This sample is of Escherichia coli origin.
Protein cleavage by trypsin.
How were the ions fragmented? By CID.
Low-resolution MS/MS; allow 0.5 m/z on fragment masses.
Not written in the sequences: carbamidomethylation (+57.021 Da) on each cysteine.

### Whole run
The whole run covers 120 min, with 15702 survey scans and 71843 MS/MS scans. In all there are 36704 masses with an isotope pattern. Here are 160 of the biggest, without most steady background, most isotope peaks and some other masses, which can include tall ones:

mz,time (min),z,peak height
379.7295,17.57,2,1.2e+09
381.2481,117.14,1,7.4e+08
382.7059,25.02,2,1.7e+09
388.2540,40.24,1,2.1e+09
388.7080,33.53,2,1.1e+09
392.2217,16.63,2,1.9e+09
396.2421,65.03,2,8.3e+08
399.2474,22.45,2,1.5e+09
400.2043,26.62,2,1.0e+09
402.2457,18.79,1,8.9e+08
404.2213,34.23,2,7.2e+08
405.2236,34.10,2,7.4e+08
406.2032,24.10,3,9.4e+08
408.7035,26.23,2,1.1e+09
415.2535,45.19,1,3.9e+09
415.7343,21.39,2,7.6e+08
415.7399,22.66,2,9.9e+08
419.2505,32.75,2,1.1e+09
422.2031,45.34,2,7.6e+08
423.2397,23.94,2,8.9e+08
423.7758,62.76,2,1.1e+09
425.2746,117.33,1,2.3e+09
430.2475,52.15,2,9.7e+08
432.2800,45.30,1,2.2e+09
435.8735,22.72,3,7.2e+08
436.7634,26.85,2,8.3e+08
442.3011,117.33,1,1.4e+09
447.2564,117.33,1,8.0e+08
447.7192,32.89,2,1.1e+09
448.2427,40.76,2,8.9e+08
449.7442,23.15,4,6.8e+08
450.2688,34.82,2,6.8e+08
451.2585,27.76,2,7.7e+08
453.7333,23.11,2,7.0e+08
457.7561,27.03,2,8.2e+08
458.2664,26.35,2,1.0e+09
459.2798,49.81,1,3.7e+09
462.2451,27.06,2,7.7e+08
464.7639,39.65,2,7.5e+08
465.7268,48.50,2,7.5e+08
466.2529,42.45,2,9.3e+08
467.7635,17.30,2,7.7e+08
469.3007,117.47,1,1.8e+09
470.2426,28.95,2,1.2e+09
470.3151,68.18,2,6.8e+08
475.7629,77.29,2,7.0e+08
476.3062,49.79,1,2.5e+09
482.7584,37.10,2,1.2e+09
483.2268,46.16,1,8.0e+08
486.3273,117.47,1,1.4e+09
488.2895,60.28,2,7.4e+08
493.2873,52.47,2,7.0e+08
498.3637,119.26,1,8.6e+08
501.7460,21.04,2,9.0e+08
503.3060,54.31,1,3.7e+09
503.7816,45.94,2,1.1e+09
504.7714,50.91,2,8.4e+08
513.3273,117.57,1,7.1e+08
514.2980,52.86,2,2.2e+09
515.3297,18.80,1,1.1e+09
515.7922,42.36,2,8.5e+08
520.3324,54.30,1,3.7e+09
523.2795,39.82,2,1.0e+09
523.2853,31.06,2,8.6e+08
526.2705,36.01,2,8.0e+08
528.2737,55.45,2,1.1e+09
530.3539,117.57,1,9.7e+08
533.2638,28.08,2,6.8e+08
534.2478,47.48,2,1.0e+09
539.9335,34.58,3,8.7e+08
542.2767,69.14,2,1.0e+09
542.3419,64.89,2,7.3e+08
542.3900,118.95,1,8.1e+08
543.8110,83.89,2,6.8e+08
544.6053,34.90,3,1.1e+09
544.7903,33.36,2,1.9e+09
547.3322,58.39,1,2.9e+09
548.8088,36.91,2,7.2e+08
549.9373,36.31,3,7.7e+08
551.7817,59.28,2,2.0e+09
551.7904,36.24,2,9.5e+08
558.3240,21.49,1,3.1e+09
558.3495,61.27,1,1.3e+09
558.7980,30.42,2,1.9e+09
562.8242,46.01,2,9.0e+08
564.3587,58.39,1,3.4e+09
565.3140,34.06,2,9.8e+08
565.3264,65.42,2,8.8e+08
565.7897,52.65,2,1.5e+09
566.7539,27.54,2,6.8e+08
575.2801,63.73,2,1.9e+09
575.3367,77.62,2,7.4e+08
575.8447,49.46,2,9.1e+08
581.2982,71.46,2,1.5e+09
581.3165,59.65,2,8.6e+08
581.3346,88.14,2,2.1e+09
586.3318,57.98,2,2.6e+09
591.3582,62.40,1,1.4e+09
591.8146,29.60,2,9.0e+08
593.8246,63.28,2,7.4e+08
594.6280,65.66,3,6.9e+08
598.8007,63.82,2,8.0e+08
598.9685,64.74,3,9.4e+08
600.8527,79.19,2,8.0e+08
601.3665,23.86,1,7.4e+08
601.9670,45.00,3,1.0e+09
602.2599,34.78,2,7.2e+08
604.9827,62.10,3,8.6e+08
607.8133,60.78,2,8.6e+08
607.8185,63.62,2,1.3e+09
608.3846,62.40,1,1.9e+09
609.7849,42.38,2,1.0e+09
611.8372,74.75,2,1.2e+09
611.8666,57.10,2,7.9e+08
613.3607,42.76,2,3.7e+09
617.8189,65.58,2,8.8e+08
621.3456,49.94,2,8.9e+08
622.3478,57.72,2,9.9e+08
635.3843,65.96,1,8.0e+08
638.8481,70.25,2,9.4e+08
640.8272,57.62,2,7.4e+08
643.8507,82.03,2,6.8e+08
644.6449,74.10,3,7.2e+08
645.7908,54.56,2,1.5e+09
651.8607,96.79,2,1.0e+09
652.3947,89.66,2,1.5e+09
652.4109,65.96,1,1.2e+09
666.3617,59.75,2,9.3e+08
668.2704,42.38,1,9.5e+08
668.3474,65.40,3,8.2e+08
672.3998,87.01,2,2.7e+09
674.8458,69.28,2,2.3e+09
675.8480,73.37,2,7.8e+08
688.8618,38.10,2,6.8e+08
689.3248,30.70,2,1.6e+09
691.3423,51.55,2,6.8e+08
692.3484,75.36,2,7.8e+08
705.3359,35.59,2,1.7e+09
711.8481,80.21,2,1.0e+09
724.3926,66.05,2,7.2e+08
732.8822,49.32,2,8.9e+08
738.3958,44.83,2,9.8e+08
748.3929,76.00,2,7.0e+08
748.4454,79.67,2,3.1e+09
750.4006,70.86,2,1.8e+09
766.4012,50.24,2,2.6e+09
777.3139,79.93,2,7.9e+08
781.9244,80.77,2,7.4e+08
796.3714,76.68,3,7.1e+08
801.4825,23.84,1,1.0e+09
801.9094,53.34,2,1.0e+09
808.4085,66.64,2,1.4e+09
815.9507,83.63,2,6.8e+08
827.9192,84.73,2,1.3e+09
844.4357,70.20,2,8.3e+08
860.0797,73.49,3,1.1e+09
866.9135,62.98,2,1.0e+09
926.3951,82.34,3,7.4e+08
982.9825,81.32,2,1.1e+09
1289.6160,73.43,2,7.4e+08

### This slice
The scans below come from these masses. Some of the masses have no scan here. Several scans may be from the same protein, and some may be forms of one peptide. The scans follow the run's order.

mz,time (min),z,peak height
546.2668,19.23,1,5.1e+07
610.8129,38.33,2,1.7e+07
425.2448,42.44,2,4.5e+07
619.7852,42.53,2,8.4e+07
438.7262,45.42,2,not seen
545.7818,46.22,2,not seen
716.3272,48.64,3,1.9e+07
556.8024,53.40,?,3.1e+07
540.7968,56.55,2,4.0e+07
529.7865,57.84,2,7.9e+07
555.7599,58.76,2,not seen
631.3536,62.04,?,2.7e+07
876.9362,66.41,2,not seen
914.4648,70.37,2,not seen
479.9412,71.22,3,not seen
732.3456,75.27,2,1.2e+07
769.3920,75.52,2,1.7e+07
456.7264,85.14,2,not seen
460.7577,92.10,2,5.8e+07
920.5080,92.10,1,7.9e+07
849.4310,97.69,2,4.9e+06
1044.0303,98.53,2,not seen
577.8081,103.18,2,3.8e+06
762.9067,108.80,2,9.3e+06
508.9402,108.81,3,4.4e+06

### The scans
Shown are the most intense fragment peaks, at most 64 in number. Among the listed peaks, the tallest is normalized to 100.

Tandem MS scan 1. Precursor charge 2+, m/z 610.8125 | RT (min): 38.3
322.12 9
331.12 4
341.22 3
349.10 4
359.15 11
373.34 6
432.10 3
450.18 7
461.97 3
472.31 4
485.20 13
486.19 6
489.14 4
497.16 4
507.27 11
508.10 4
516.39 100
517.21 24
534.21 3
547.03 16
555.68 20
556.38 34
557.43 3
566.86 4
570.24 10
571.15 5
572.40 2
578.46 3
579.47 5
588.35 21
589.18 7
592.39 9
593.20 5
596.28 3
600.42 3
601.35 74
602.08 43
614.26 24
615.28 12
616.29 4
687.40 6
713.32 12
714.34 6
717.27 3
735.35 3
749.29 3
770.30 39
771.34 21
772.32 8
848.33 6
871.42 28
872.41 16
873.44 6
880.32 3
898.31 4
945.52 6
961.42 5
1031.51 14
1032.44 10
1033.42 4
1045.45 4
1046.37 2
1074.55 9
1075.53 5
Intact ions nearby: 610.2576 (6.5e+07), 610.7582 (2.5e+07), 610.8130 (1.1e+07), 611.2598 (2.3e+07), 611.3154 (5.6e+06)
Candidate: GAM[Oxidation]EESGAVLIK
Certainty: 80%
Other possibilities: another sequence or form - 20%
From: Mannitol-1-phosphate 5-dehydrogenase (mtlD, P09424), if the peptide is right
Marked peaks:
322.12 9 unassigned
331.12 4 unassigned
341.22 3 unassigned
349.10 4 unassigned
359.15 11 unassigned
373.34 6 y3
432.10 3 unassigned
450.18 7 unassigned
461.97 3 unassigned
472.31 4 y4
485.20 13 unassigned
486.19 6 unassigned
489.14 4 unassigned
497.16 4 unassigned
507.27 11 unassigned
508.10 4 unassigned
516.39 100 unassigned
517.21 24 unassigned
534.21 3 b5
547.03 16 y10++
555.68 20 unassigned
556.38 34 unassigned
557.43 3 unassigned
566.86 4 unassigned
570.24 10 unassigned
571.15 5 unassigned
572.40 2 unassigned
578.46 3 unassigned
579.47 5 unassigned
588.35 21 unassigned
589.18 7 unassigned
592.39 9 unassigned
593.20 5 unassigned
596.28 3 unassigned
600.42 3 y6
601.35 74 precursor-H2O++
602.08 43 unassigned
614.26 24 unassigned
615.28 12 unassigned
616.29 4 unassigned
687.40 6 y7
713.32 12 unassigned
714.34 6 unassigned
717.27 3 unassigned
735.35 3 unassigned
749.29 3 b8
770.30 39 unassigned
771.34 21 unassigned
772.32 8 unassigned
848.33 6 b9
871.42 28 unassigned
872.41 16 unassigned
873.44 6 unassigned
880.32 3 unassigned
898.31 4 unassigned
945.52 6 y9
961.42 5 b10
1031.51 14 unassigned
1032.44 10 unassigned
1033.42 4 unassigned
1045.45 4 unassigned
1046.37 2 unassigned
1074.55 9 b11
1075.53 5 unassigned

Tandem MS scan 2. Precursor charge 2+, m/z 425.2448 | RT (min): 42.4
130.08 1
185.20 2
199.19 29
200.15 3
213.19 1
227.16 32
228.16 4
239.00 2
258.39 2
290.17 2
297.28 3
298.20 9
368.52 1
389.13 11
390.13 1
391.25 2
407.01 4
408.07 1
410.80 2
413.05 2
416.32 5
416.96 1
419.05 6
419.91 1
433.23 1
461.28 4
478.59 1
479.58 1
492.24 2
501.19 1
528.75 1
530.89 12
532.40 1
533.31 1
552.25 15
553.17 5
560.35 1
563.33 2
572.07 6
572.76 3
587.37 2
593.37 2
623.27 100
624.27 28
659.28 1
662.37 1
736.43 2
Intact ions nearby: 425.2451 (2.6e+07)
Candidate: LLAYVDR
Certainty: 99%
From: ATP synthase subunit alpha (atpA, P0ABB2)
Marked peaks:
130.08 1 unassigned
185.20 2 unassigned
199.19 29 a2
200.15 3 unassigned
213.19 1 unassigned
227.16 32 b2
228.16 4 unassigned
239.00 2 unassigned
258.39 2 unassigned
290.17 2 unassigned
297.28 3 unassigned
298.20 9 b3
368.52 1 unassigned
389.13 11 y3
390.13 1 y3 isotope
391.25 2 unassigned
407.01 4 unassigned
408.07 1 unassigned
410.80 2 unassigned
413.05 2 unassigned
416.32 5 precursor-H2O++
416.96 1 unassigned
419.05 6 unassigned
419.91 1 unassigned
433.23 1 unassigned
461.28 4 b4
478.59 1 unassigned
479.58 1 unassigned
492.24 2 unassigned
501.19 1 unassigned
528.75 1 unassigned
530.89 12 unassigned
532.40 1 unassigned
533.31 1 unassigned
552.25 15 y4
553.17 5 y4 isotope
560.35 1 unassigned
563.33 2 unassigned
572.07 6 unassigned
572.76 3 unassigned
587.37 2 unassigned
593.37 2 unassigned
623.27 100 y5
624.27 28 y5 isotope
659.28 1 unassigned
662.37 1 unassigned
736.43 2 y6

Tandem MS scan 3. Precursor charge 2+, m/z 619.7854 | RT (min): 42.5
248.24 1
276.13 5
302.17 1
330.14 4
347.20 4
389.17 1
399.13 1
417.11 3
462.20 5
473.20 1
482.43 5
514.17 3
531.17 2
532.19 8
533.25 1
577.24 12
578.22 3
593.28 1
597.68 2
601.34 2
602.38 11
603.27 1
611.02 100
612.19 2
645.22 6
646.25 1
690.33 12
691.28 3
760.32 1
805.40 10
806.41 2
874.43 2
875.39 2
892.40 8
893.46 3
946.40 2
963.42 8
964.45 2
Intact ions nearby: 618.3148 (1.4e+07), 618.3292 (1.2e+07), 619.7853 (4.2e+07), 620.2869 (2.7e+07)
Candidate: QFASDLDDATR
Certainty: 99%
From: ATP synthase subunit alpha (atpA, P0ABB2)
Marked peaks:
248.24 1 unassigned
276.13 5 unassigned
302.17 1 unassigned
330.14 4 unassigned
347.20 4 unassigned
389.17 1 unassigned
399.13 1 unassigned
417.11 3 b4-NH3
462.20 5 y4
473.20 1 unassigned
482.43 5 y9++
514.17 3 unassigned
531.17 2 unassigned
532.19 8 b5-NH3
533.25 1 b5-NH3 isotope
577.24 12 y5
578.22 3 y5 isotope
593.28 1 unassigned
597.68 2 unassigned
601.34 2 unassigned
602.38 11 unassigned
603.27 1 unassigned
611.02 100 precursor-H2O++
612.19 2 unassigned
645.22 6 b6-NH3
646.25 1 b6-NH3 isotope
690.33 12 y6
691.28 3 y6 isotope
760.32 1 unassigned
805.40 10 y7
806.41 2 y7 isotope
874.43 2 unassigned
875.39 2 unassigned
892.40 8 y8 or b8
893.46 3 unassigned
946.40 2 unassigned
963.42 8 unassigned
964.45 2 unassigned

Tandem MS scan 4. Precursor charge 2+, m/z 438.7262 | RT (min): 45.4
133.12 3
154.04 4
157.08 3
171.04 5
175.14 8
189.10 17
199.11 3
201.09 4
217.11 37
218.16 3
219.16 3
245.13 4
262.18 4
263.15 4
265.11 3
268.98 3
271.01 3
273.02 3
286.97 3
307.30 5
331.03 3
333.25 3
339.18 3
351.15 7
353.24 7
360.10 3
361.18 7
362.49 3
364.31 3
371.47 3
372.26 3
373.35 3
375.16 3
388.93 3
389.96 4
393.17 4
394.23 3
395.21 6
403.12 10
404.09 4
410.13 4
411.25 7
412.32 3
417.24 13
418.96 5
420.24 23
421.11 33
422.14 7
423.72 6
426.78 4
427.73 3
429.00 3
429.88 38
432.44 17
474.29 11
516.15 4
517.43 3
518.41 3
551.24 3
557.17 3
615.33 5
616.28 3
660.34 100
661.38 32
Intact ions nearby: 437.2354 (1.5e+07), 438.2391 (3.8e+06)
Candidate: SEWIVDK
Certainty: 95%
From: Mannitol-1-phosphate 5-dehydrogenase (mtlD, P09424)
Marked peaks:
133.12 3 unassigned
154.04 4 unassigned
157.08 3 unassigned
171.04 5 unassigned
175.14 8 unassigned
189.10 17 a2
199.11 3 b2-H2O
201.09 4 unassigned
217.11 37 b2
218.16 3 unassigned
219.16 3 unassigned
245.13 4 y2-NH3
262.18 4 y2
263.15 4 unassigned
265.11 3 unassigned
268.98 3 unassigned
271.01 3 unassigned
273.02 3 unassigned
286.97 3 unassigned
307.30 5 unassigned
331.03 3 unassigned
333.25 3 unassigned
339.18 3 unassigned
351.15 7 unassigned
353.24 7 unassigned
360.10 3 unassigned
361.18 7 y3
362.49 3 unassigned
364.31 3 unassigned
371.47 3 unassigned
372.26 3 unassigned
373.35 3 unassigned
375.16 3 a3
388.93 3 unassigned
389.96 4 unassigned
393.17 4 unassigned
394.23 3 unassigned
395.21 6 unassigned
403.12 10 b3
404.09 4 b3 isotope
410.13 4 unassigned
411.25 7 unassigned
412.32 3 unassigned
417.24 13 unassigned
418.96 5 unassigned
420.24 23 unassigned
421.11 33 unassigned
422.14 7 unassigned
423.72 6 unassigned
426.78 4 unassigned
427.73 3 unassigned
429.00 3 unassigned
429.88 38 precursor-H2O++
432.44 17 unassigned
474.29 11 y4
516.15 4 b4
517.43 3 unassigned
518.41 3 unassigned
551.24 3 unassigned
557.17 3 unassigned
615.33 5 b5
616.28 3 unassigned
660.34 100 y5
661.38 32 y5 isotope

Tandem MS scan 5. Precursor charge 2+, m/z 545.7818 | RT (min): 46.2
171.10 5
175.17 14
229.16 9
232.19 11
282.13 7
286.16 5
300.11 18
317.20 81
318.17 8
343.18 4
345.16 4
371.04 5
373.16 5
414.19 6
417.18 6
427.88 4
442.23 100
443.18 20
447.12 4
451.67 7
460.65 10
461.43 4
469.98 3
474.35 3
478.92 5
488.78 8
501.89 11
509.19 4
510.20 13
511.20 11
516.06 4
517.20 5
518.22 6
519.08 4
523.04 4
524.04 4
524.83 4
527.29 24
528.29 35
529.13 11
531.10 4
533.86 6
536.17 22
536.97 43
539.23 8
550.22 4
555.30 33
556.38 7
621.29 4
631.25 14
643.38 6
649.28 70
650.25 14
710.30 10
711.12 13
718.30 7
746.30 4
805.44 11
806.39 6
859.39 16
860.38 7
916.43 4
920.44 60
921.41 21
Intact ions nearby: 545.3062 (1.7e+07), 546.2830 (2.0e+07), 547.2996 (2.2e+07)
Candidate: AVDSM[Dioxidation]IPIGR
Certainty: 90%
From: ATP synthase subunit alpha (atpA, P0ABB2)
Marked peaks:
171.10 5 b2
175.17 14 y1
229.16 9 unassigned
232.19 11 y2
282.13 7 unassigned
286.16 5 b3
300.11 18 unassigned
317.20 81 unassigned
318.17 8 unassigned
343.18 4 unassigned
345.16 4 unassigned
371.04 5 unassigned
373.16 5 b4
414.19 6 unassigned
417.18 6 unassigned
427.88 4 unassigned
442.23 100 y4
443.18 20 y4 isotope
447.12 4 unassigned
451.67 7 unassigned
460.65 10 y8++
461.43 4 unassigned
469.98 3 unassigned
474.35 3 unassigned
478.92 5 unassigned
488.78 8 unassigned
501.89 11 unassigned
509.19 4 unassigned
510.20 13 y9++
511.20 11 unassigned
516.06 4 unassigned
517.20 5 unassigned
518.22 6 b5-H2O
519.08 4 unassigned
523.04 4 unassigned
524.04 4 unassigned
524.83 4 unassigned
527.29 24 unassigned
528.29 35 unassigned
529.13 11 unassigned
531.10 4 unassigned
533.86 6 unassigned
536.17 22 b5
536.97 43 precursor-H2O++
539.23 8 unassigned
550.22 4 unassigned
555.30 33 y5
556.38 7 y5 isotope
621.29 4 a6
631.25 14 b6-H2O
643.38 6 unassigned
649.28 70 b6
650.25 14 b6 isotope
710.30 10 unassigned
711.12 13 unassigned
718.30 7 unassigned
746.30 4 b7
805.44 11 y7
806.39 6 y7 isotope
859.39 16 b8
860.38 7 b8 isotope
916.43 4 b9
920.44 60 y8
921.41 21 y8 isotope

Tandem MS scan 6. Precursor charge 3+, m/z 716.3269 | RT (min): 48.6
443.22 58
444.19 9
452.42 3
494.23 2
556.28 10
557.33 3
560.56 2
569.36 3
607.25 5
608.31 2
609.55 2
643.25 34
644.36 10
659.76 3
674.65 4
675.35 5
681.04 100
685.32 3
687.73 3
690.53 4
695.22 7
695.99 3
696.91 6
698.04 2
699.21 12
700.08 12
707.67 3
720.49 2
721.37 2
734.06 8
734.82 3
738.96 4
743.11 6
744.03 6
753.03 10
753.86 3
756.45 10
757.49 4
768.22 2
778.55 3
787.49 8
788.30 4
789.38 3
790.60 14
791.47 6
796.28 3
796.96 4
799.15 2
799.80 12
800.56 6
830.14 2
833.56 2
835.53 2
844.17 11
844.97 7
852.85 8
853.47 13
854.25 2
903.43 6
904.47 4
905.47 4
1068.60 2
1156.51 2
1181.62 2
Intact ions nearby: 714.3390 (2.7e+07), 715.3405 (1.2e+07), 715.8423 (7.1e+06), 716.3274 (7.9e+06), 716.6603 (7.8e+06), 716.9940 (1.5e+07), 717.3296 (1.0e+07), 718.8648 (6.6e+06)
Candidate: IHGLADCM[Dioxidation]QGEM[Oxidation]ISLPGNR
Certainty: 35%
Other possibilities: another sequence or form - 65%
From: ATP synthase subunit alpha (atpA, P0ABB2), if the peptide is right
Marked peaks:
443.22 58 y4
444.19 9 y4 isotope
452.42 3 unassigned
494.23 2 unassigned
556.28 10 y5
557.33 3 y5 isotope
560.56 2 unassigned
569.36 3 unassigned
607.25 5 b6
608.31 2 b6 isotope
609.55 2 unassigned
643.25 34 y6
644.36 10 y6 isotope
659.76 3 unassigned
674.65 4 unassigned
675.35 5 unassigned
681.04 100 unassigned
685.32 3 unassigned
687.73 3 unassigned
690.53 4 unassigned
695.22 7 unassigned
695.99 3 unassigned
696.91 6 unassigned
698.04 2 unassigned
699.21 12 unassigned
700.08 12 unassigned
707.67 3 unassigned
720.49 2 unassigned
721.37 2 unassigned
734.06 8 unassigned
734.82 3 unassigned
738.96 4 unassigned
743.11 6 unassigned
744.03 6 unassigned
753.03 10 b13++
753.86 3 unassigned
756.45 10 y7
757.49 4 y7 isotope
768.22 2 unassigned
778.55 3 unassigned
787.49 8 b14-H2O++
788.30 4 unassigned
789.38 3 unassigned
790.60 14 unassigned
791.47 6 unassigned
796.28 3 b14++
796.96 4 unassigned
799.15 2 unassigned
799.80 12 unassigned
800.56 6 unassigned
830.14 2 unassigned
833.56 2 unassigned
835.53 2 unassigned
844.17 11 b15-H2O++ or b15-NH3++
844.97 7 unassigned
852.85 8 b15++
853.47 13 unassigned
854.25 2 unassigned
903.43 6 y8
904.47 4 y8 isotope
905.47 4 unassigned
1068.60 2 unassigned
1156.51 2 unassigned
1181.62 2 unassigned

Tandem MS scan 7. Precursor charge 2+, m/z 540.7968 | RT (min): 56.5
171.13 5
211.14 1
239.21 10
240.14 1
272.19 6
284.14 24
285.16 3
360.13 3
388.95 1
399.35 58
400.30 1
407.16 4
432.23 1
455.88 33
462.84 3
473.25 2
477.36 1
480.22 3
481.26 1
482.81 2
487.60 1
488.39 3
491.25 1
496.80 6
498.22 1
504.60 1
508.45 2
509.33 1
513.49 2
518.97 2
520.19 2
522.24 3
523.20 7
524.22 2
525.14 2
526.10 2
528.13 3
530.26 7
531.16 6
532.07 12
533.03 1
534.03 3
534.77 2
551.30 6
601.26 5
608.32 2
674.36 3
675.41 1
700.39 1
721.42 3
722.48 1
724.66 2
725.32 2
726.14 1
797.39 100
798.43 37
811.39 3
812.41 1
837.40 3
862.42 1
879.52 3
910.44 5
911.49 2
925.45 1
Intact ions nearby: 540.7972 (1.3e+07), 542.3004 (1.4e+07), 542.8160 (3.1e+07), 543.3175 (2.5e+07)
Candidate: AVIPVAGLGM[Oxidation]H
Certainty: 99%
From: UTP--glucose-1-phosphate uridylyltransferase (galF, P0AAB7)
Marked peaks:
171.13 5 b2
211.14 1 unassigned
239.21 10 unassigned
240.14 1 unassigned
272.19 6 unassigned
284.14 24 b3
285.16 3 unassigned
360.13 3 y3
388.95 1 unassigned
399.35 58 y8++
400.30 1 unassigned
407.16 4 unassigned
432.23 1 unassigned
455.88 33 y9++
462.84 3 unassigned
473.25 2 y4
477.36 1 unassigned
480.22 3 b5
481.26 1 unassigned
482.81 2 unassigned
487.60 1 unassigned
488.39 3 unassigned
491.25 1 unassigned
496.80 6 unassigned
498.22 1 unassigned
504.60 1 unassigned
508.45 2 unassigned
509.33 1 unassigned
513.49 2 unassigned
518.97 2 unassigned
520.19 2 unassigned
522.24 3 unassigned
523.20 7 unassigned
524.22 2 unassigned
525.14 2 unassigned
526.10 2 unassigned
528.13 3 unassigned
530.26 7 y5
531.16 6 unassigned
532.07 12 precursor-H2O++
533.03 1 unassigned
534.03 3 unassigned
534.77 2 unassigned
551.30 6 b6
601.26 5 y6
608.32 2 unassigned
674.36 3 unassigned
675.41 1 unassigned
700.39 1 unassigned
721.42 3 b8
722.48 1 b8 isotope
724.66 2 unassigned
725.32 2 unassigned
726.14 1 unassigned
797.39 100 y8
798.43 37 y8 isotope
811.39 3 unassigned
812.41 1 unassigned
837.40 3 unassigned
862.42 1 unassigned
879.52 3 unassigned
910.44 5 y9
911.49 2 y9 isotope
925.45 1 unassigned

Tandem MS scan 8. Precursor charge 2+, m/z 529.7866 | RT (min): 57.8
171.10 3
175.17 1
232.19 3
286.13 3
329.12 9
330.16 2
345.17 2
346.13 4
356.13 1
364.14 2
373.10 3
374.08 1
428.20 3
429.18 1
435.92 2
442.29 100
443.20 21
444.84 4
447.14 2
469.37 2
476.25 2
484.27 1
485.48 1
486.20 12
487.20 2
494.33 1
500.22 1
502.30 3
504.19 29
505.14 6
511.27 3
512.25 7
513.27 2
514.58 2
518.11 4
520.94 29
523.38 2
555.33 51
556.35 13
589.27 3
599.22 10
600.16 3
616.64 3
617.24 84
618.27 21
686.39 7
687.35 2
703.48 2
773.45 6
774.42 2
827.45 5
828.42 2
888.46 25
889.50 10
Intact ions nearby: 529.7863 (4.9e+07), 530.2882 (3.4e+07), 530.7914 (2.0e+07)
Compared with scan 5, the neutral mass is about 31.99 Da lighter. The peaks in common include that scan's b2, b3, b4, y2, y4 and y5. Shifted by that mass: scan 5's b5 to 504.19, b6 to 617.24, b8 to 827.45, y7 to 773.45, y8 to 888.46.
Candidate: AVDSMIPIGR
Certainty: 99%
From: ATP synthase subunit alpha (atpA, P0ABB2)
Marked peaks:
171.10 3 b2
175.17 1 unassigned
232.19 3 y2
286.13 3 b3
329.12 9 unassigned
330.16 2 unassigned
345.17 2 unassigned
346.13 4 unassigned
356.13 1 unassigned
364.14 2 unassigned
373.10 3 b4
374.08 1 unassigned
428.20 3 unassigned
429.18 1 unassigned
435.92 2 unassigned
442.29 100 y4
443.20 21 y4 isotope
444.84 4 y8++
447.14 2 unassigned
469.37 2 unassigned
476.25 2 a5
484.27 1 unassigned
485.48 1 unassigned
486.20 12 b5-H2O
487.20 2 unassigned
494.33 1 unassigned
500.22 1 unassigned
502.30 3 unassigned
504.19 29 b5
505.14 6 b5 isotope
511.27 3 unassigned
512.25 7 unassigned
513.27 2 unassigned
514.58 2 unassigned
518.11 4 unassigned
520.94 29 precursor-H2O++
523.38 2 unassigned
555.33 51 y5
556.35 13 y5 isotope
589.27 3 a6
599.22 10 b6-H2O
600.16 3 b6-H2O isotope
616.64 3 unassigned
617.24 84 b6
618.27 21 b6 isotope
686.39 7 unassigned
687.35 2 unassigned
703.48 2 unassigned
773.45 6 y7
774.42 2 y7 isotope
827.45 5 b8
828.42 2 b8 isotope
888.46 25 y8
889.50 10 y8 isotope

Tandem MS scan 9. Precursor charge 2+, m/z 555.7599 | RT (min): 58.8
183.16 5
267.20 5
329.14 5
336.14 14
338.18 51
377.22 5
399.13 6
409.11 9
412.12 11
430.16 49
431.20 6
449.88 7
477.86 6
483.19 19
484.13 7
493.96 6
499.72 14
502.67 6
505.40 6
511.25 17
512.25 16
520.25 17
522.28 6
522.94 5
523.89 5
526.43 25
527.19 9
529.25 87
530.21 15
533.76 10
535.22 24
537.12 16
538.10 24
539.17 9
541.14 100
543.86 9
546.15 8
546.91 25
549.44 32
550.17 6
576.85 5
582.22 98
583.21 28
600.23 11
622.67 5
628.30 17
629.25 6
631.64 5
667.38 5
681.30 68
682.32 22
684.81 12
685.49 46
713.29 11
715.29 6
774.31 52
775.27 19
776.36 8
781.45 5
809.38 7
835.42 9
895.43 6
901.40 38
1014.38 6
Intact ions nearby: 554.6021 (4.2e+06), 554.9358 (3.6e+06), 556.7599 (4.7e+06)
Candidate: DSVGAVVM[Oxidation]GPY
Certainty: 99%
From: ATP synthase subunit alpha (atpA, P0ABB2)
Marked peaks:
183.16 5 unassigned
267.20 5 unassigned
329.14 5 unassigned
336.14 14 y3
338.18 51 unassigned
377.22 5 unassigned
399.13 6 unassigned
409.11 9 unassigned
412.12 11 b5-H2O
430.16 49 b5
431.20 6 b5 isotope
449.88 7 unassigned
477.86 6 unassigned
483.19 19 y4
484.13 7 y4 isotope
493.96 6 unassigned
499.72 14 unassigned
502.67 6 unassigned
505.40 6 unassigned
511.25 17 b6-H2O
512.25 16 unassigned
520.25 17 unassigned
522.28 6 unassigned
522.94 5 unassigned
523.89 5 unassigned
526.43 25 unassigned
527.19 9 unassigned
529.25 87 b6
530.21 15 b6 isotope
533.76 10 unassigned
535.22 24 unassigned
537.12 16 unassigned
538.10 24 unassigned
539.17 9 unassigned
541.14 100 unassigned
543.86 9 unassigned
546.15 8 unassigned
546.91 25 precursor-H2O++
549.44 32 unassigned
550.17 6 unassigned
576.85 5 unassigned
582.22 98 y5
583.21 28 y5 isotope
600.23 11 unassigned
622.67 5 unassigned
628.30 17 b7
629.25 6 b7 isotope
631.64 5 unassigned
667.38 5 unassigned
681.30 68 y6
682.32 22 y6 isotope
684.81 12 unassigned
685.49 46 unassigned
713.29 11 unassigned
715.29 6 unassigned
774.31 52 unassigned
775.27 19 unassigned
776.36 8 unassigned
781.45 5 unassigned
809.38 7 y8
835.42 9 unassigned
895.43 6 unassigned
901.40 38 unassigned
1014.38 6 unassigned

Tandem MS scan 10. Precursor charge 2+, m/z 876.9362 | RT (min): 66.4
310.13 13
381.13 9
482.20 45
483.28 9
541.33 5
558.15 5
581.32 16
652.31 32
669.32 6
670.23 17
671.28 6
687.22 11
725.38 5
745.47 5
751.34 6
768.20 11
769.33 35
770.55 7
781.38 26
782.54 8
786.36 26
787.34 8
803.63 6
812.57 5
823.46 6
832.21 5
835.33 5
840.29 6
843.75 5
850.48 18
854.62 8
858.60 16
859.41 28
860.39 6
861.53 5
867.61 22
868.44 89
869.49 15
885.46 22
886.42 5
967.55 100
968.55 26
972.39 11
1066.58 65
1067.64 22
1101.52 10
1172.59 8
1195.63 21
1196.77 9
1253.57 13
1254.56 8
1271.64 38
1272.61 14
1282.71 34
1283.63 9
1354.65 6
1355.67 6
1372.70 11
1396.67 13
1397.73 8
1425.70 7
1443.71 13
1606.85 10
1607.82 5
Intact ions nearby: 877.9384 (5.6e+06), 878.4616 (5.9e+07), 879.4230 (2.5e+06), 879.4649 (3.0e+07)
Candidate: GLDANSEVVSEAVTAYK
Certainty: 99%
From: Mannitol-1-phosphate 5-dehydrogenase (mtlD, P09424)
Marked peaks:
310.13 13 y2
381.13 9 y3
482.20 45 y4
483.28 9 y4 isotope
541.33 5 b6-NH3
558.15 5 b6
581.32 16 y5
652.31 32 y6
669.32 6 b7-H2O
670.23 17 b7-NH3
671.28 6 b7-NH3 isotope
687.22 11 b7
725.38 5 y14-H2O++
745.47 5 unassigned
751.34 6 unassigned
768.20 11 unassigned
769.33 35 b8-NH3
770.55 7 unassigned
781.38 26 y7
782.54 8 y7 isotope
786.36 26 b8
787.34 8 b8 isotope
803.63 6 unassigned
812.57 5 unassigned
823.46 6 unassigned
832.21 5 unassigned
835.33 5 unassigned
840.29 6 unassigned
843.75 5 unassigned
850.48 18 y8-H2O
854.62 8 unassigned
858.60 16 unassigned
859.41 28 unassigned
860.39 6 unassigned
861.53 5 unassigned
867.61 22 unassigned
868.44 89 y8
869.49 15 y8 isotope
885.46 22 b9
886.42 5 b9 isotope
967.55 100 y9
968.55 26 y9 isotope
972.39 11 b10
1066.58 65 y10
1067.64 22 y10 isotope
1101.52 10 b11
1172.59 8 b12
1195.63 21 y11
1196.77 9 y11 isotope
1253.57 13 b13-H2O
1254.56 8 unassigned
1271.64 38 b13
1272.61 14 b13 isotope
1282.71 34 y12
1283.63 9 y12 isotope
1354.65 6 b14-H2O
1355.67 6 b14-NH3
1372.70 11 b14
1396.67 13 y13
1397.73 8 y13 isotope
1425.70 7 b15-H2O
1443.71 13 b15
1606.85 10 b16
1607.82 5 b16 isotope

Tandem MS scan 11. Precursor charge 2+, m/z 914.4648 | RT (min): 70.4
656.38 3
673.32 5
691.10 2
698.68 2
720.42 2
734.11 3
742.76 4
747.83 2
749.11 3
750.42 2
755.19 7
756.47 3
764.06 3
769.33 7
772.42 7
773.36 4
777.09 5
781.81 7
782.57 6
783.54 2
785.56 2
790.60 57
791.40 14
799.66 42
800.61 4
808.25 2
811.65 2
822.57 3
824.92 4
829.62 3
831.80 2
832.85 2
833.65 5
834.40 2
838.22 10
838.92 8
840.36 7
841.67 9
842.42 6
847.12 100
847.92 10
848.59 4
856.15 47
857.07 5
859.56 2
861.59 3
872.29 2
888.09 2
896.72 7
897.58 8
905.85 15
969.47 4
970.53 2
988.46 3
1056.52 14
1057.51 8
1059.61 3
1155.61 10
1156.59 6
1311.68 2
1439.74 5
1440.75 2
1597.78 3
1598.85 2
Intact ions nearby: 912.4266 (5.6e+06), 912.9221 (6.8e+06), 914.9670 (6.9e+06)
Candidate: IAQFNVVSEAHNEGTIV
Certainty: 99%
From: ATP synthase subunit alpha (atpA, P0ABB2)
Marked peaks:
656.38 3 b6-NH3
673.32 5 b6
691.10 2 unassigned
698.68 2 unassigned
720.42 2 unassigned
734.11 3 unassigned
742.76 4 unassigned
747.83 2 unassigned
749.11 3 unassigned
750.42 2 unassigned
755.19 7 unassigned
756.47 3 unassigned
764.06 3 unassigned
769.33 7 y7
772.42 7 b7
773.36 4 b7 isotope
777.09 5 unassigned
781.81 7 unassigned
782.57 6 unassigned
783.54 2 unassigned
785.56 2 unassigned
790.60 57 b15-H2O++
791.40 14 unassigned
799.66 42 b15++
800.61 4 unassigned
808.25 2 unassigned
811.65 2 unassigned
822.57 3 unassigned
824.92 4 unassigned
829.62 3 unassigned
831.80 2 unassigned
832.85 2 unassigned
833.65 5 unassigned
834.40 2 unassigned
838.22 10 unassigned
838.92 8 unassigned
840.36 7 y8
841.67 9 unassigned
842.42 6 b8-NH3
847.12 100 b16-H2O++
847.92 10 unassigned
848.59 4 unassigned
856.15 47 b16++
857.07 5 unassigned
859.56 2 b8
861.59 3 unassigned
872.29 2 unassigned
888.09 2 unassigned
896.72 7 unassigned
897.58 8 unassigned
905.85 15 unassigned
969.47 4 y9
970.53 2 unassigned
988.46 3 b9
1056.52 14 y10
1057.51 8 y10 isotope
1059.61 3 b10
1155.61 10 y11
1156.59 6 y11 isotope
1311.68 2 unassigned
1439.74 5 b13
1440.75 2 b13 isotope
1597.78 3 b15
1598.85 2 b15 isotope

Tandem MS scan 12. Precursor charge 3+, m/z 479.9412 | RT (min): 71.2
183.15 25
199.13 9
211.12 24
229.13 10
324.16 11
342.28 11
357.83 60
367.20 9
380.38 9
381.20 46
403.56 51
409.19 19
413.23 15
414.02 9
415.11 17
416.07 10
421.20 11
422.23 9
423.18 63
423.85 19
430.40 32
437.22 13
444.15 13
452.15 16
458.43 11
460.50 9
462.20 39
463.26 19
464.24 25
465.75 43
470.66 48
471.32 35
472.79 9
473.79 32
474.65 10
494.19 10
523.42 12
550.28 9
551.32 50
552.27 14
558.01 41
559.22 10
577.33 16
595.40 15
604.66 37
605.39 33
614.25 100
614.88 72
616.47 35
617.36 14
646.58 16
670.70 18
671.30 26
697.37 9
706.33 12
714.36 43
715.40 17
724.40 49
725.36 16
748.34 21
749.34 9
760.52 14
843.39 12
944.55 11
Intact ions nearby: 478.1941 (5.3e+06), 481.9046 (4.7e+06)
Candidate: PLLGTLEYGLPHK
Certainty: 99%
From: Mannitol-1-phosphate 5-dehydrogenase (mtlD, P09424)
Marked peaks:
183.15 25 a2
199.13 9 unassigned
211.12 24 b2
229.13 10 unassigned
324.16 11 b3
342.28 11 unassigned
357.83 60 y6++
367.20 9 unassigned
380.38 9 unassigned
381.20 46 y3 or b4
403.56 51 unassigned
409.19 19 unassigned
413.23 15 unassigned
414.02 9 unassigned
415.11 17 unassigned
416.07 10 unassigned
421.20 11 unassigned
422.23 9 unassigned
423.18 63 unassigned
423.85 19 unassigned
430.40 32 unassigned
437.22 13 unassigned
444.15 13 b8++
452.15 16 unassigned
458.43 11 unassigned
460.50 9 unassigned
462.20 39 unassigned
463.26 19 unassigned
464.24 25 unassigned
465.75 43 unassigned
470.66 48 unassigned
471.32 35 unassigned
472.79 9 b9++
473.79 32 unassigned
474.65 10 unassigned
494.19 10 y4
523.42 12 unassigned
550.28 9 unassigned
551.32 50 y5
552.27 14 y5 isotope
558.01 41 y10++
559.22 10 unassigned
577.33 16 b6-H2O
595.40 15 b6
604.66 37 unassigned
605.39 33 unassigned
614.25 100 y11++
614.88 72 unassigned
616.47 35 unassigned
617.36 14 unassigned
646.58 16 b12++
670.70 18 unassigned
671.30 26 unassigned
697.37 9 y6-NH3
706.33 12 unassigned
714.36 43 y6
715.40 17 y6 isotope
724.40 49 b7
725.36 16 b7 isotope
748.34 21 unassigned
749.34 9 unassigned
760.52 14 unassigned
843.39 12 y7
944.55 11 b9

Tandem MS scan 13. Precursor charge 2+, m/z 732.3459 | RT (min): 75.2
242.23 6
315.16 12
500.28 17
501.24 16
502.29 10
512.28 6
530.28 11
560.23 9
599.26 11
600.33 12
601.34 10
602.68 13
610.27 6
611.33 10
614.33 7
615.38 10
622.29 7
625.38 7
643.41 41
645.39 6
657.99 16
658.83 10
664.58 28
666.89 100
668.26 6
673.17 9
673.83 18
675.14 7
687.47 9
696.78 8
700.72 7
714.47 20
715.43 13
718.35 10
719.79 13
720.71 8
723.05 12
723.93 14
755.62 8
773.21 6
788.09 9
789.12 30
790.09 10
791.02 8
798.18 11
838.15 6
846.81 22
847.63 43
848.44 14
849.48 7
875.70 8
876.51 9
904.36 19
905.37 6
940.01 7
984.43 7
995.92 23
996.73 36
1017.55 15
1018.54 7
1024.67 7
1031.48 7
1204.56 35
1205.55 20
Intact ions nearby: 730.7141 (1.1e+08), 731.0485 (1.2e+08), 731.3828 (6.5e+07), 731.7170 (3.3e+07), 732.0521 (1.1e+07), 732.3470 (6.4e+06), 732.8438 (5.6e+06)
Candidate: M[Oxidation]ADLLDATHGYQL
Certainty: 99%
From: tRNA-2-methylthio-N(6)-dimethylallyladenosine synthase (miaB, P0AEI3)
Marked peaks:
242.23 6 y2-H2O
315.16 12 unassigned
500.28 17 unassigned
501.24 16 unassigned
502.29 10 unassigned
512.28 6 unassigned
530.28 11 unassigned
560.23 9 b5
599.26 11 y5-H2O
600.33 12 y5-NH3
601.34 10 unassigned
602.68 13 unassigned
610.27 6 unassigned
611.33 10 unassigned
614.33 7 y11-H2O++
615.38 10 unassigned
622.29 7 unassigned
625.38 7 unassigned
643.41 41 unassigned
645.39 6 unassigned
657.99 16 unassigned
658.83 10 unassigned
664.58 28 unassigned
666.89 100 b12++
668.26 6 unassigned
673.17 9 unassigned
673.83 18 unassigned
675.14 7 b6
687.47 9 unassigned
696.78 8 unassigned
700.72 7 unassigned
714.47 20 unassigned
715.43 13 unassigned
718.35 10 y6
719.79 13 unassigned
720.71 8 unassigned
723.05 12 unassigned
723.93 14 unassigned
755.62 8 unassigned
773.21 6 unassigned
788.09 9 unassigned
789.12 30 y7
790.09 10 y7 isotope
791.02 8 unassigned
798.18 11 unassigned
838.15 6 unassigned
846.81 22 unassigned
847.63 43 b8
848.44 14 b8 isotope
849.48 7 unassigned
875.70 8 unassigned
876.51 9 unassigned
904.36 19 y8
905.37 6 y8 isotope
940.01 7 unassigned
984.43 7 b9
995.92 23 unassigned
996.73 36 unassigned
1017.55 15 y9
1018.54 7 y9 isotope
1024.67 7 unassigned
1031.48 7 unassigned
1204.56 35 b11
1205.55 20 b11 isotope

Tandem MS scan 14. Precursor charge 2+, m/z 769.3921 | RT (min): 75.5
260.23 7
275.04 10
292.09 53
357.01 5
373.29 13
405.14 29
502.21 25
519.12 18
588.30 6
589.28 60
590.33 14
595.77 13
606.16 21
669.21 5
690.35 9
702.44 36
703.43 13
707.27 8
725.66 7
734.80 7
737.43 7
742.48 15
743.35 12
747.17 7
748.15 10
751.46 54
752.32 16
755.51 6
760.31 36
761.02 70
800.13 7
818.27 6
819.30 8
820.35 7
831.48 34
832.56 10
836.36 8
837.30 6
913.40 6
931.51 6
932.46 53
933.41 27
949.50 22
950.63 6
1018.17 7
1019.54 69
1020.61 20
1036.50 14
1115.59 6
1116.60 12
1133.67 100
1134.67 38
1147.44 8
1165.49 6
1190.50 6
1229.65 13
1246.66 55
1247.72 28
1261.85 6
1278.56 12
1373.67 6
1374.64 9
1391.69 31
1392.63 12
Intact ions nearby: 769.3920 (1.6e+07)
Candidate: M[Dioxidation]QLNSTEISELIK
Certainty: 80%
Other possibilities: another sequence or form - 20%
From: ATP synthase subunit alpha (atpA, P0ABB2), if the peptide is right
Marked peaks:
260.23 7 y2
275.04 10 b2-NH3
292.09 53 b2
357.01 5 unassigned
373.29 13 y3
405.14 29 b3
502.21 25 b4-NH3 or y4
519.12 18 b4
588.30 6 b5-H2O
589.28 60 y5
590.33 14 y5 isotope
595.77 13 unassigned
606.16 21 b5
669.21 5 unassigned
690.35 9 b6-NH3
702.44 36 y6
703.43 13 y6 isotope
707.27 8 b6
725.66 7 unassigned
734.80 7 unassigned
737.43 7 unassigned
742.48 15 unassigned
743.35 12 unassigned
747.17 7 unassigned
748.15 10 unassigned
751.46 54 unassigned
752.32 16 unassigned
755.51 6 unassigned
760.31 36 precursor-H2O++
761.02 70 unassigned
800.13 7 unassigned
818.27 6 b7-H2O
819.30 8 b7-NH3
820.35 7 unassigned
831.48 34 y7
832.56 10 y7 isotope
836.36 8 b7
837.30 6 b7 isotope
913.40 6 unassigned
931.51 6 b8-H2O
932.46 53 y8
933.41 27 y8 isotope
949.50 22 b8
950.63 6 b8 isotope
1018.17 7 unassigned
1019.54 69 y9
1020.61 20 y9 isotope
1036.50 14 b9
1115.59 6 y10-H2O
1116.60 12 y10-NH3
1133.67 100 y10
1134.67 38 y10 isotope
1147.44 8 b10-H2O
1165.49 6 b10
1190.50 6 unassigned
1229.65 13 y11-NH3
1246.66 55 y11
1247.72 28 y11 isotope
1261.85 6 unassigned
1278.56 12 b11
1373.67 6 b12-H2O
1374.64 9 y12 or b12-NH3
1391.69 31 b12
1392.63 12 b12 isotope

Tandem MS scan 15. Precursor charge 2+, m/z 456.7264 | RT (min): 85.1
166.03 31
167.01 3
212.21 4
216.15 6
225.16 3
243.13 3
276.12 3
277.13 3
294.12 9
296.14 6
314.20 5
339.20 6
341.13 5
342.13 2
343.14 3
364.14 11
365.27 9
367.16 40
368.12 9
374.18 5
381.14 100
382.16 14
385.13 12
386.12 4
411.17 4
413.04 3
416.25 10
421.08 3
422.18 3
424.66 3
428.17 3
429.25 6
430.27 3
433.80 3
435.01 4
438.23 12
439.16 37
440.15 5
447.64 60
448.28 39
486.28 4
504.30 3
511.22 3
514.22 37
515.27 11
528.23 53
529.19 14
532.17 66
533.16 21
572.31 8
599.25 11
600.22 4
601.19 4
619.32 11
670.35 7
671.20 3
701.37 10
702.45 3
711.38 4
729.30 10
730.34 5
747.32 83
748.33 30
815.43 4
Candidate: ELAAFSQF
Certainty: 99%
From: ATP synthase subunit alpha (atpA, P0ABB2)
Marked peaks:
166.03 31 y1
167.01 3 unassigned
212.21 4 unassigned
216.15 6 unassigned
225.16 3 b2-H2O
243.13 3 b2
276.12 3 y2-H2O
277.13 3 y2-NH3
294.12 9 y2
296.14 6 b3-H2O
314.20 5 b3
339.20 6 unassigned
341.13 5 unassigned
342.13 2 unassigned
343.14 3 unassigned
364.14 11 y3-NH3
365.27 9 unassigned
367.16 40 b4-H2O
368.12 9 b4-H2O isotope
374.18 5 unassigned
381.14 100 y3
382.16 14 y3 isotope
385.13 12 b4
386.12 4 b4 isotope
411.17 4 unassigned
413.04 3 unassigned
416.25 10 unassigned
421.08 3 unassigned
422.18 3 unassigned
424.66 3 unassigned
428.17 3 unassigned
429.25 6 unassigned
430.27 3 unassigned
433.80 3 unassigned
435.01 4 unassigned
438.23 12 unassigned
439.16 37 unassigned
440.15 5 unassigned
447.64 60 precursor-H2O++
448.28 39 unassigned
486.28 4 unassigned
504.30 3 unassigned
511.22 3 y4-NH3
514.22 37 b5-H2O
515.27 11 b5-H2O isotope
528.23 53 y4
529.19 14 y4 isotope
532.17 66 b5
533.16 21 b5 isotope
572.31 8 unassigned
599.25 11 y5
600.22 4 y5 isotope
601.19 4 b6-H2O
619.32 11 b6
670.35 7 y6
671.20 3 y6 isotope
701.37 10 unassigned
702.45 3 unassigned
711.38 4 unassigned
729.30 10 b7-H2O
730.34 5 unassigned
747.32 83 b7
748.33 30 b7 isotope
815.43 4 unassigned

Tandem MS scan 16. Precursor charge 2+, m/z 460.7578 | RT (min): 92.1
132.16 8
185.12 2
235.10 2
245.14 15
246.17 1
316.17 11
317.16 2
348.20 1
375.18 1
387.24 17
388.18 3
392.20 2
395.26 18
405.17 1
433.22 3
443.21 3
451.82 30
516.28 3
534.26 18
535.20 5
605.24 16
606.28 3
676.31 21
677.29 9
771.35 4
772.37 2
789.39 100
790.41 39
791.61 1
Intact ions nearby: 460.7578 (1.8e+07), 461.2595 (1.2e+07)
Candidate: IGSFEAALL
Certainty: 99%
From: ATP synthase subunit alpha (atpA, P0ABB2)
Marked peaks:
132.16 8 y1
185.12 2 unassigned
235.10 2 unassigned
245.14 15 y2
246.17 1 unassigned
316.17 11 y3
317.16 2 unassigned
348.20 1 unassigned
375.18 1 unassigned
387.24 17 y4
388.18 3 unassigned
392.20 2 unassigned
395.26 18 unassigned
405.17 1 b4
433.22 3 unassigned
443.21 3 unassigned
451.82 30 precursor-H2O++
516.28 3 unassigned
534.26 18 b5
535.20 5 b5 isotope
605.24 16 b6
606.28 3 b6 isotope
676.31 21 b7
677.29 9 b7 isotope
771.35 4 b8-H2O
772.37 2 unassigned
789.39 100 b8
790.41 39 b8 isotope
791.61 1 unassigned

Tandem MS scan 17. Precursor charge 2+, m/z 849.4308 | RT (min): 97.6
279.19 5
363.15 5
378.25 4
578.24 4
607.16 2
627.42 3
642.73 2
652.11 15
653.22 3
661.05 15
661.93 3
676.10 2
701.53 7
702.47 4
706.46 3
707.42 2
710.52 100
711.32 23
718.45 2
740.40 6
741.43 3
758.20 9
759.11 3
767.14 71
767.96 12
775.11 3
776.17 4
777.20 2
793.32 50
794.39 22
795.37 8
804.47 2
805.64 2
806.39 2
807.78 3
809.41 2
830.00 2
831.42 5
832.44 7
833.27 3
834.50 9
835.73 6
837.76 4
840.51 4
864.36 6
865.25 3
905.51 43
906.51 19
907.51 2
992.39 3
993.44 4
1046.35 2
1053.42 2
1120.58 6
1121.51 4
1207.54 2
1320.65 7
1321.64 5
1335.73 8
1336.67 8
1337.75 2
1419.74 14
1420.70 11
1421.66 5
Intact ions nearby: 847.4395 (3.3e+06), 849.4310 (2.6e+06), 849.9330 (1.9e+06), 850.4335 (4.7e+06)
Candidate: QYAPM[Oxidation]SVAQQSLVLF
Certainty: 99%
From: ATP synthase subunit alpha (atpA, P0ABB2)
Marked peaks:
279.19 5 y2
363.15 5 b3
378.25 4 y3
578.24 4 y5
607.16 2 b5
627.42 3 unassigned
642.73 2 unassigned
652.11 15 unassigned
653.22 3 unassigned
661.05 15 unassigned
661.93 3 unassigned
676.10 2 unassigned
701.53 7 unassigned
702.47 4 unassigned
706.46 3 y6
707.42 2 unassigned
710.52 100 unassigned
711.32 23 unassigned
718.45 2 unassigned
740.40 6 unassigned
741.43 3 unassigned
758.20 9 unassigned
759.11 3 unassigned
767.14 71 unassigned
767.96 12 unassigned
775.11 3 unassigned
776.17 4 unassigned
777.20 2 unassigned
793.32 50 b7
794.39 22 b7 isotope
795.37 8 unassigned
804.47 2 unassigned
805.64 2 unassigned
806.39 2 unassigned
807.78 3 unassigned
809.41 2 unassigned
830.00 2 unassigned
831.42 5 unassigned
832.44 7 unassigned
833.27 3 unassigned
834.50 9 y7
835.73 6 unassigned
837.76 4 unassigned
840.51 4 precursor-H2O++
864.36 6 b8
865.25 3 b8 isotope
905.51 43 y8
906.51 19 y8 isotope
907.51 2 unassigned
992.39 3 b9
993.44 4 unassigned
1046.35 2 unassigned
1053.42 2 unassigned
1120.58 6 b10
1121.51 4 b10 isotope
1207.54 2 b11
1320.65 7 b12
1321.64 5 b12 isotope
1335.73 8 y12
1336.67 8 y12 isotope
1337.75 2 unassigned
1419.74 14 b13
1420.70 11 b13 isotope
1421.66 5 unassigned

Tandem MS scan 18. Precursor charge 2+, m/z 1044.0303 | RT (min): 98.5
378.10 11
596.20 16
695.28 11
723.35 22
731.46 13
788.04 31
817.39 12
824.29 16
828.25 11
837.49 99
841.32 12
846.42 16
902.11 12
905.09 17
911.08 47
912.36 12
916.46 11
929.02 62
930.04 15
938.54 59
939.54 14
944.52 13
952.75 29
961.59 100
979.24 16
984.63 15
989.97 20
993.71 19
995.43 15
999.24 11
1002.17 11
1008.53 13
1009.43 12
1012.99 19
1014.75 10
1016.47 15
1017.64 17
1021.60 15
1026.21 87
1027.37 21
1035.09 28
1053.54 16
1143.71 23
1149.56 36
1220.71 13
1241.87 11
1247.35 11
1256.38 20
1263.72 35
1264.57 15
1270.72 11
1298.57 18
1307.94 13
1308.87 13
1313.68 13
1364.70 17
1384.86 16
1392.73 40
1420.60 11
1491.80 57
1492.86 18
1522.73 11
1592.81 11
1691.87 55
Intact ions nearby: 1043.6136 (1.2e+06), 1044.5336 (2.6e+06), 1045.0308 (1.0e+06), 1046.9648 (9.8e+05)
Candidate: IVPPSASATNDPLEVTVETF
Certainty: 99%
From: Mannitol-1-phosphate 5-dehydrogenase (mtlD, P09424)
Marked peaks:
378.10 11 y3-H2O
596.20 16 y5
695.28 11 y6
723.35 22 b8
731.46 13 unassigned
788.04 31 unassigned
817.39 12 unassigned
824.29 16 y7 or b9
828.25 11 unassigned
837.49 99 unassigned
841.32 12 unassigned
846.42 16 unassigned
902.11 12 unassigned
905.09 17 unassigned
911.08 47 unassigned
912.36 12 unassigned
916.46 11 unassigned
929.02 62 unassigned
930.04 15 unassigned
938.54 59 b10
939.54 14 b10 isotope
944.52 13 unassigned
952.75 29 unassigned
961.59 100 unassigned
979.24 16 unassigned
984.63 15 unassigned
989.97 20 unassigned
993.71 19 unassigned
995.43 15 unassigned
999.24 11 unassigned
1002.17 11 unassigned
1008.53 13 unassigned
1009.43 12 unassigned
1012.99 19 unassigned
1014.75 10 unassigned
1016.47 15 y9-H2O
1017.64 17 unassigned
1021.60 15 unassigned
1026.21 87 unassigned
1027.37 21 unassigned
1035.09 28 precursor-H2O++
1053.54 16 b11
1143.71 23 unassigned
1149.56 36 y10
1220.71 13 unassigned
1241.87 11 unassigned
1247.35 11 unassigned
1256.38 20 unassigned
1263.72 35 y11 or b13
1264.57 15 unassigned
1270.72 11 unassigned
1298.57 18 unassigned
1307.94 13 unassigned
1308.87 13 unassigned
1313.68 13 unassigned
1364.70 17 y12
1384.86 16 unassigned
1392.73 40 b14
1420.60 11 unassigned
1491.80 57 b15
1492.86 18 b15 isotope
1522.73 11 y14
1592.81 11 b16
1691.87 55 b17

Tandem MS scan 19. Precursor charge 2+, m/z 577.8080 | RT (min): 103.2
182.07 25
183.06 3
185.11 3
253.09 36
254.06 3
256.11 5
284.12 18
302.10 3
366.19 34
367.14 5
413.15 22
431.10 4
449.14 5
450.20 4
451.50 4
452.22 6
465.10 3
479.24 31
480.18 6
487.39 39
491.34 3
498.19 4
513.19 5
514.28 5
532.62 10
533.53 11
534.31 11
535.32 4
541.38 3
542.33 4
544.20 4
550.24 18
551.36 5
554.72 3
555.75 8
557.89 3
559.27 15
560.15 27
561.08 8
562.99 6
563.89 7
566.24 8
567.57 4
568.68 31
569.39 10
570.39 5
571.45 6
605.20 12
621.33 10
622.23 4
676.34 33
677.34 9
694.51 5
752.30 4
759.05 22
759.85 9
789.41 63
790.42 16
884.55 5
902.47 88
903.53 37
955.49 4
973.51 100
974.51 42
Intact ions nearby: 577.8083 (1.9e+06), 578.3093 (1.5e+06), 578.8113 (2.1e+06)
Compared with scan 16, the neutral mass is about 234.10 Da heavier. The peaks in common include scan 16's b5, b6, b7 and b8. Moved by the same mass: scan 16's y1 to 366.19 (y3 here), y2 to 479.24 (y4 here), y3 to 550.24 (y5 here), y4 to 621.33 (y6 here).
Candidate: IGSFEAALLAY
Certainty: 99%
From: ATP synthase subunit alpha (atpA, P0ABB2)
Marked peaks:
182.07 25 y1
183.06 3 unassigned
185.11 3 unassigned
253.09 36 y2
254.06 3 unassigned
256.11 5 unassigned
284.12 18 unassigned
302.10 3 unassigned
366.19 34 y3
367.14 5 y3 isotope
413.15 22 unassigned
431.10 4 unassigned
449.14 5 unassigned
450.20 4 unassigned
451.50 4 unassigned
452.22 6 unassigned
465.10 3 unassigned
479.24 31 y4
480.18 6 y4 isotope
487.39 39 unassigned
491.34 3 unassigned
498.19 4 unassigned
513.19 5 unassigned
514.28 5 unassigned
532.62 10 unassigned
533.53 11 unassigned
534.31 11 b5
535.32 4 b5 isotope
541.38 3 unassigned
542.33 4 unassigned
544.20 4 unassigned
550.24 18 y5
551.36 5 y5 isotope
554.72 3 unassigned
555.75 8 unassigned
557.89 3 unassigned
559.27 15 unassigned
560.15 27 unassigned
561.08 8 unassigned
562.99 6 unassigned
563.89 7 unassigned
566.24 8 unassigned
567.57 4 unassigned
568.68 31 precursor-H2O++
569.39 10 unassigned
570.39 5 unassigned
571.45 6 unassigned
605.20 12 b6
621.33 10 y6
622.23 4 y6 isotope
676.34 33 b7
677.34 9 b7 isotope
694.51 5 unassigned
752.30 4 unassigned
759.05 22 unassigned
759.85 9 unassigned
789.41 63 b8
790.42 16 b8 isotope
884.55 5 b9-H2O
902.47 88 b9
903.53 37 b9 isotope
955.49 4 b10-H2O
973.51 100 b10
974.51 42 b10 isotope

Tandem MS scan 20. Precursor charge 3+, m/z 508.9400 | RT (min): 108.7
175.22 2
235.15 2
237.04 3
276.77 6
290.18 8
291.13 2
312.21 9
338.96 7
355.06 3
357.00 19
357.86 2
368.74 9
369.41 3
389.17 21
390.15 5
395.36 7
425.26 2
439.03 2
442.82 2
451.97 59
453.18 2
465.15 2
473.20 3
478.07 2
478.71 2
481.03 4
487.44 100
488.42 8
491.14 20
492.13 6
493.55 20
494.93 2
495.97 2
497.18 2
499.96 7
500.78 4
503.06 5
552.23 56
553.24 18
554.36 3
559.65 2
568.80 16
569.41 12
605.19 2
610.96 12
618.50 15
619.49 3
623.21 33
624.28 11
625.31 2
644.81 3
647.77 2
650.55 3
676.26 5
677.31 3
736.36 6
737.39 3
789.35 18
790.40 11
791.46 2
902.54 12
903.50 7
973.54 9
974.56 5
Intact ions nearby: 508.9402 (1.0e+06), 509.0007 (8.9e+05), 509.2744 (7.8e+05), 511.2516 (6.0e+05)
Compared with scan 19, the neutral mass is about 370.20 Da heavier. Recurring here: that scan's b7, b8, b9 and b10. Shifted by that mass: that scan's y1 to 552.23 (y4 here), y2 to 623.21 (y5 here), y3 to 736.36 (y6 here).
Candidate: IGSFEAALLAYVDR
Certainty: 99%
From: ATP synthase subunit alpha (atpA, P0ABB2)
Marked peaks:
175.22 2 unassigned
235.15 2 unassigned
237.04 3 unassigned
276.77 6 y4++
290.18 8 y2
291.13 2 unassigned
312.21 9 y5++
338.96 7 unassigned
355.06 3 unassigned
357.00 19 unassigned
357.86 2 unassigned
368.74 9 y6++
369.41 3 unassigned
389.17 21 y3
390.15 5 y3 isotope
395.36 7 b8++
425.26 2 y7++
439.03 2 unassigned
442.82 2 b9-H2O++
451.97 59 b9++
453.18 2 unassigned
465.15 2 unassigned
473.20 3 unassigned
478.07 2 unassigned
478.71 2 unassigned
481.03 4 unassigned
487.44 100 b10++
488.42 8 unassigned
491.14 20 unassigned
492.13 6 unassigned
493.55 20 unassigned
494.93 2 unassigned
495.97 2 unassigned
497.18 2 unassigned
499.96 7 unassigned
500.78 4 unassigned
503.06 5 unassigned
552.23 56 y4
553.24 18 y4 isotope
554.36 3 unassigned
559.65 2 unassigned
568.80 16 b11++
569.41 12 unassigned
605.19 2 unassigned
610.96 12 unassigned
618.50 15 b12++
619.49 3 unassigned
623.21 33 y5
624.28 11 y5 isotope
625.31 2 unassigned
644.81 3 unassigned
647.77 2 unassigned
650.55 3 unassigned
676.26 5 b7
677.31 3 unassigned
736.36 6 y6
737.39 3 y6 isotope
789.35 18 b8
790.40 11 b8 isotope
791.46 2 unassigned
902.54 12 b9
903.50 7 b9 isotope
973.54 9 b10
974.56 5 b10 isotope

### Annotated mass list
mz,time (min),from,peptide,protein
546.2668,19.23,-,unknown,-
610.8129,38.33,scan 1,GAM[Oxidation]EESGAVLIK (uncertain),"mtlD, if the peptide is right"
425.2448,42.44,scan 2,LLAYVDR,atpA
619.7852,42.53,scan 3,QFASDLDDATR,atpA
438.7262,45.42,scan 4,SEWIVDK,mtlD
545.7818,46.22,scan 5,AVDSM[Dioxidation]IPIGR,atpA
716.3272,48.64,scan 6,IHGLADCM[Dioxidation]QGEM[Oxidation]ISLPGNR (only a guess),"atpA, if the peptide is right"
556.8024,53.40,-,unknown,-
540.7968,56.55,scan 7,AVIPVAGLGM[Oxidation]H,galF
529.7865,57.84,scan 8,AVDSMIPIGR,atpA
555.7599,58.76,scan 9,DSVGAVVM[Oxidation]GPY,atpA
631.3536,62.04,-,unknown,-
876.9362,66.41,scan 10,GLDANSEVVSEAVTAYK,mtlD
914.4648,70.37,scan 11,IAQFNVVSEAHNEGTIV,atpA
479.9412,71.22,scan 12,PLLGTLEYGLPHK,mtlD
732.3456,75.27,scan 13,M[Oxidation]ADLLDATHGYQL,miaB
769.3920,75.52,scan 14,M[Dioxidation]QLNSTEISELIK (uncertain),"atpA, if the peptide is right"
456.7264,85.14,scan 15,ELAAFSQF,atpA
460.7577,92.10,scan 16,IGSFEAALL,atpA
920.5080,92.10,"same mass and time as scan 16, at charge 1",IGSFEAALL,atpA
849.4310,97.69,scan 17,QYAPM[Oxidation]SVAQQSLVLF,atpA
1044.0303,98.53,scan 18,IVPPSASATNDPLEVTVETF,mtlD
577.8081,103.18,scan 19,IGSFEAALLAY,atpA
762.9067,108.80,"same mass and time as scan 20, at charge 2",IGSFEAALLAYVDR,atpA
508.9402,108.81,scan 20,IGSFEAALLAYVDR,atpA

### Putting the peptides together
- Scans 2, 3, 5, 8, 9, 11, 15, 16, 17, 19 and 20: 10 peptides of ATP synthase subunit alpha (atpA, P0ABB2). These scans cover residues 16-32, 69-79, 152-161, 402-418, 435-449 and 464-477 of its 513 residues. Scans 6 and 14 may belong here too.
- Scans 4, 10, 12 and 18: 4 peptides of Mannitol-1-phosphate 5-dehydrogenase (mtlD, P09424). These scans cover residues 160-186, 310-322 and 363-379 of its 382 residues. Scan 1 may belong here too.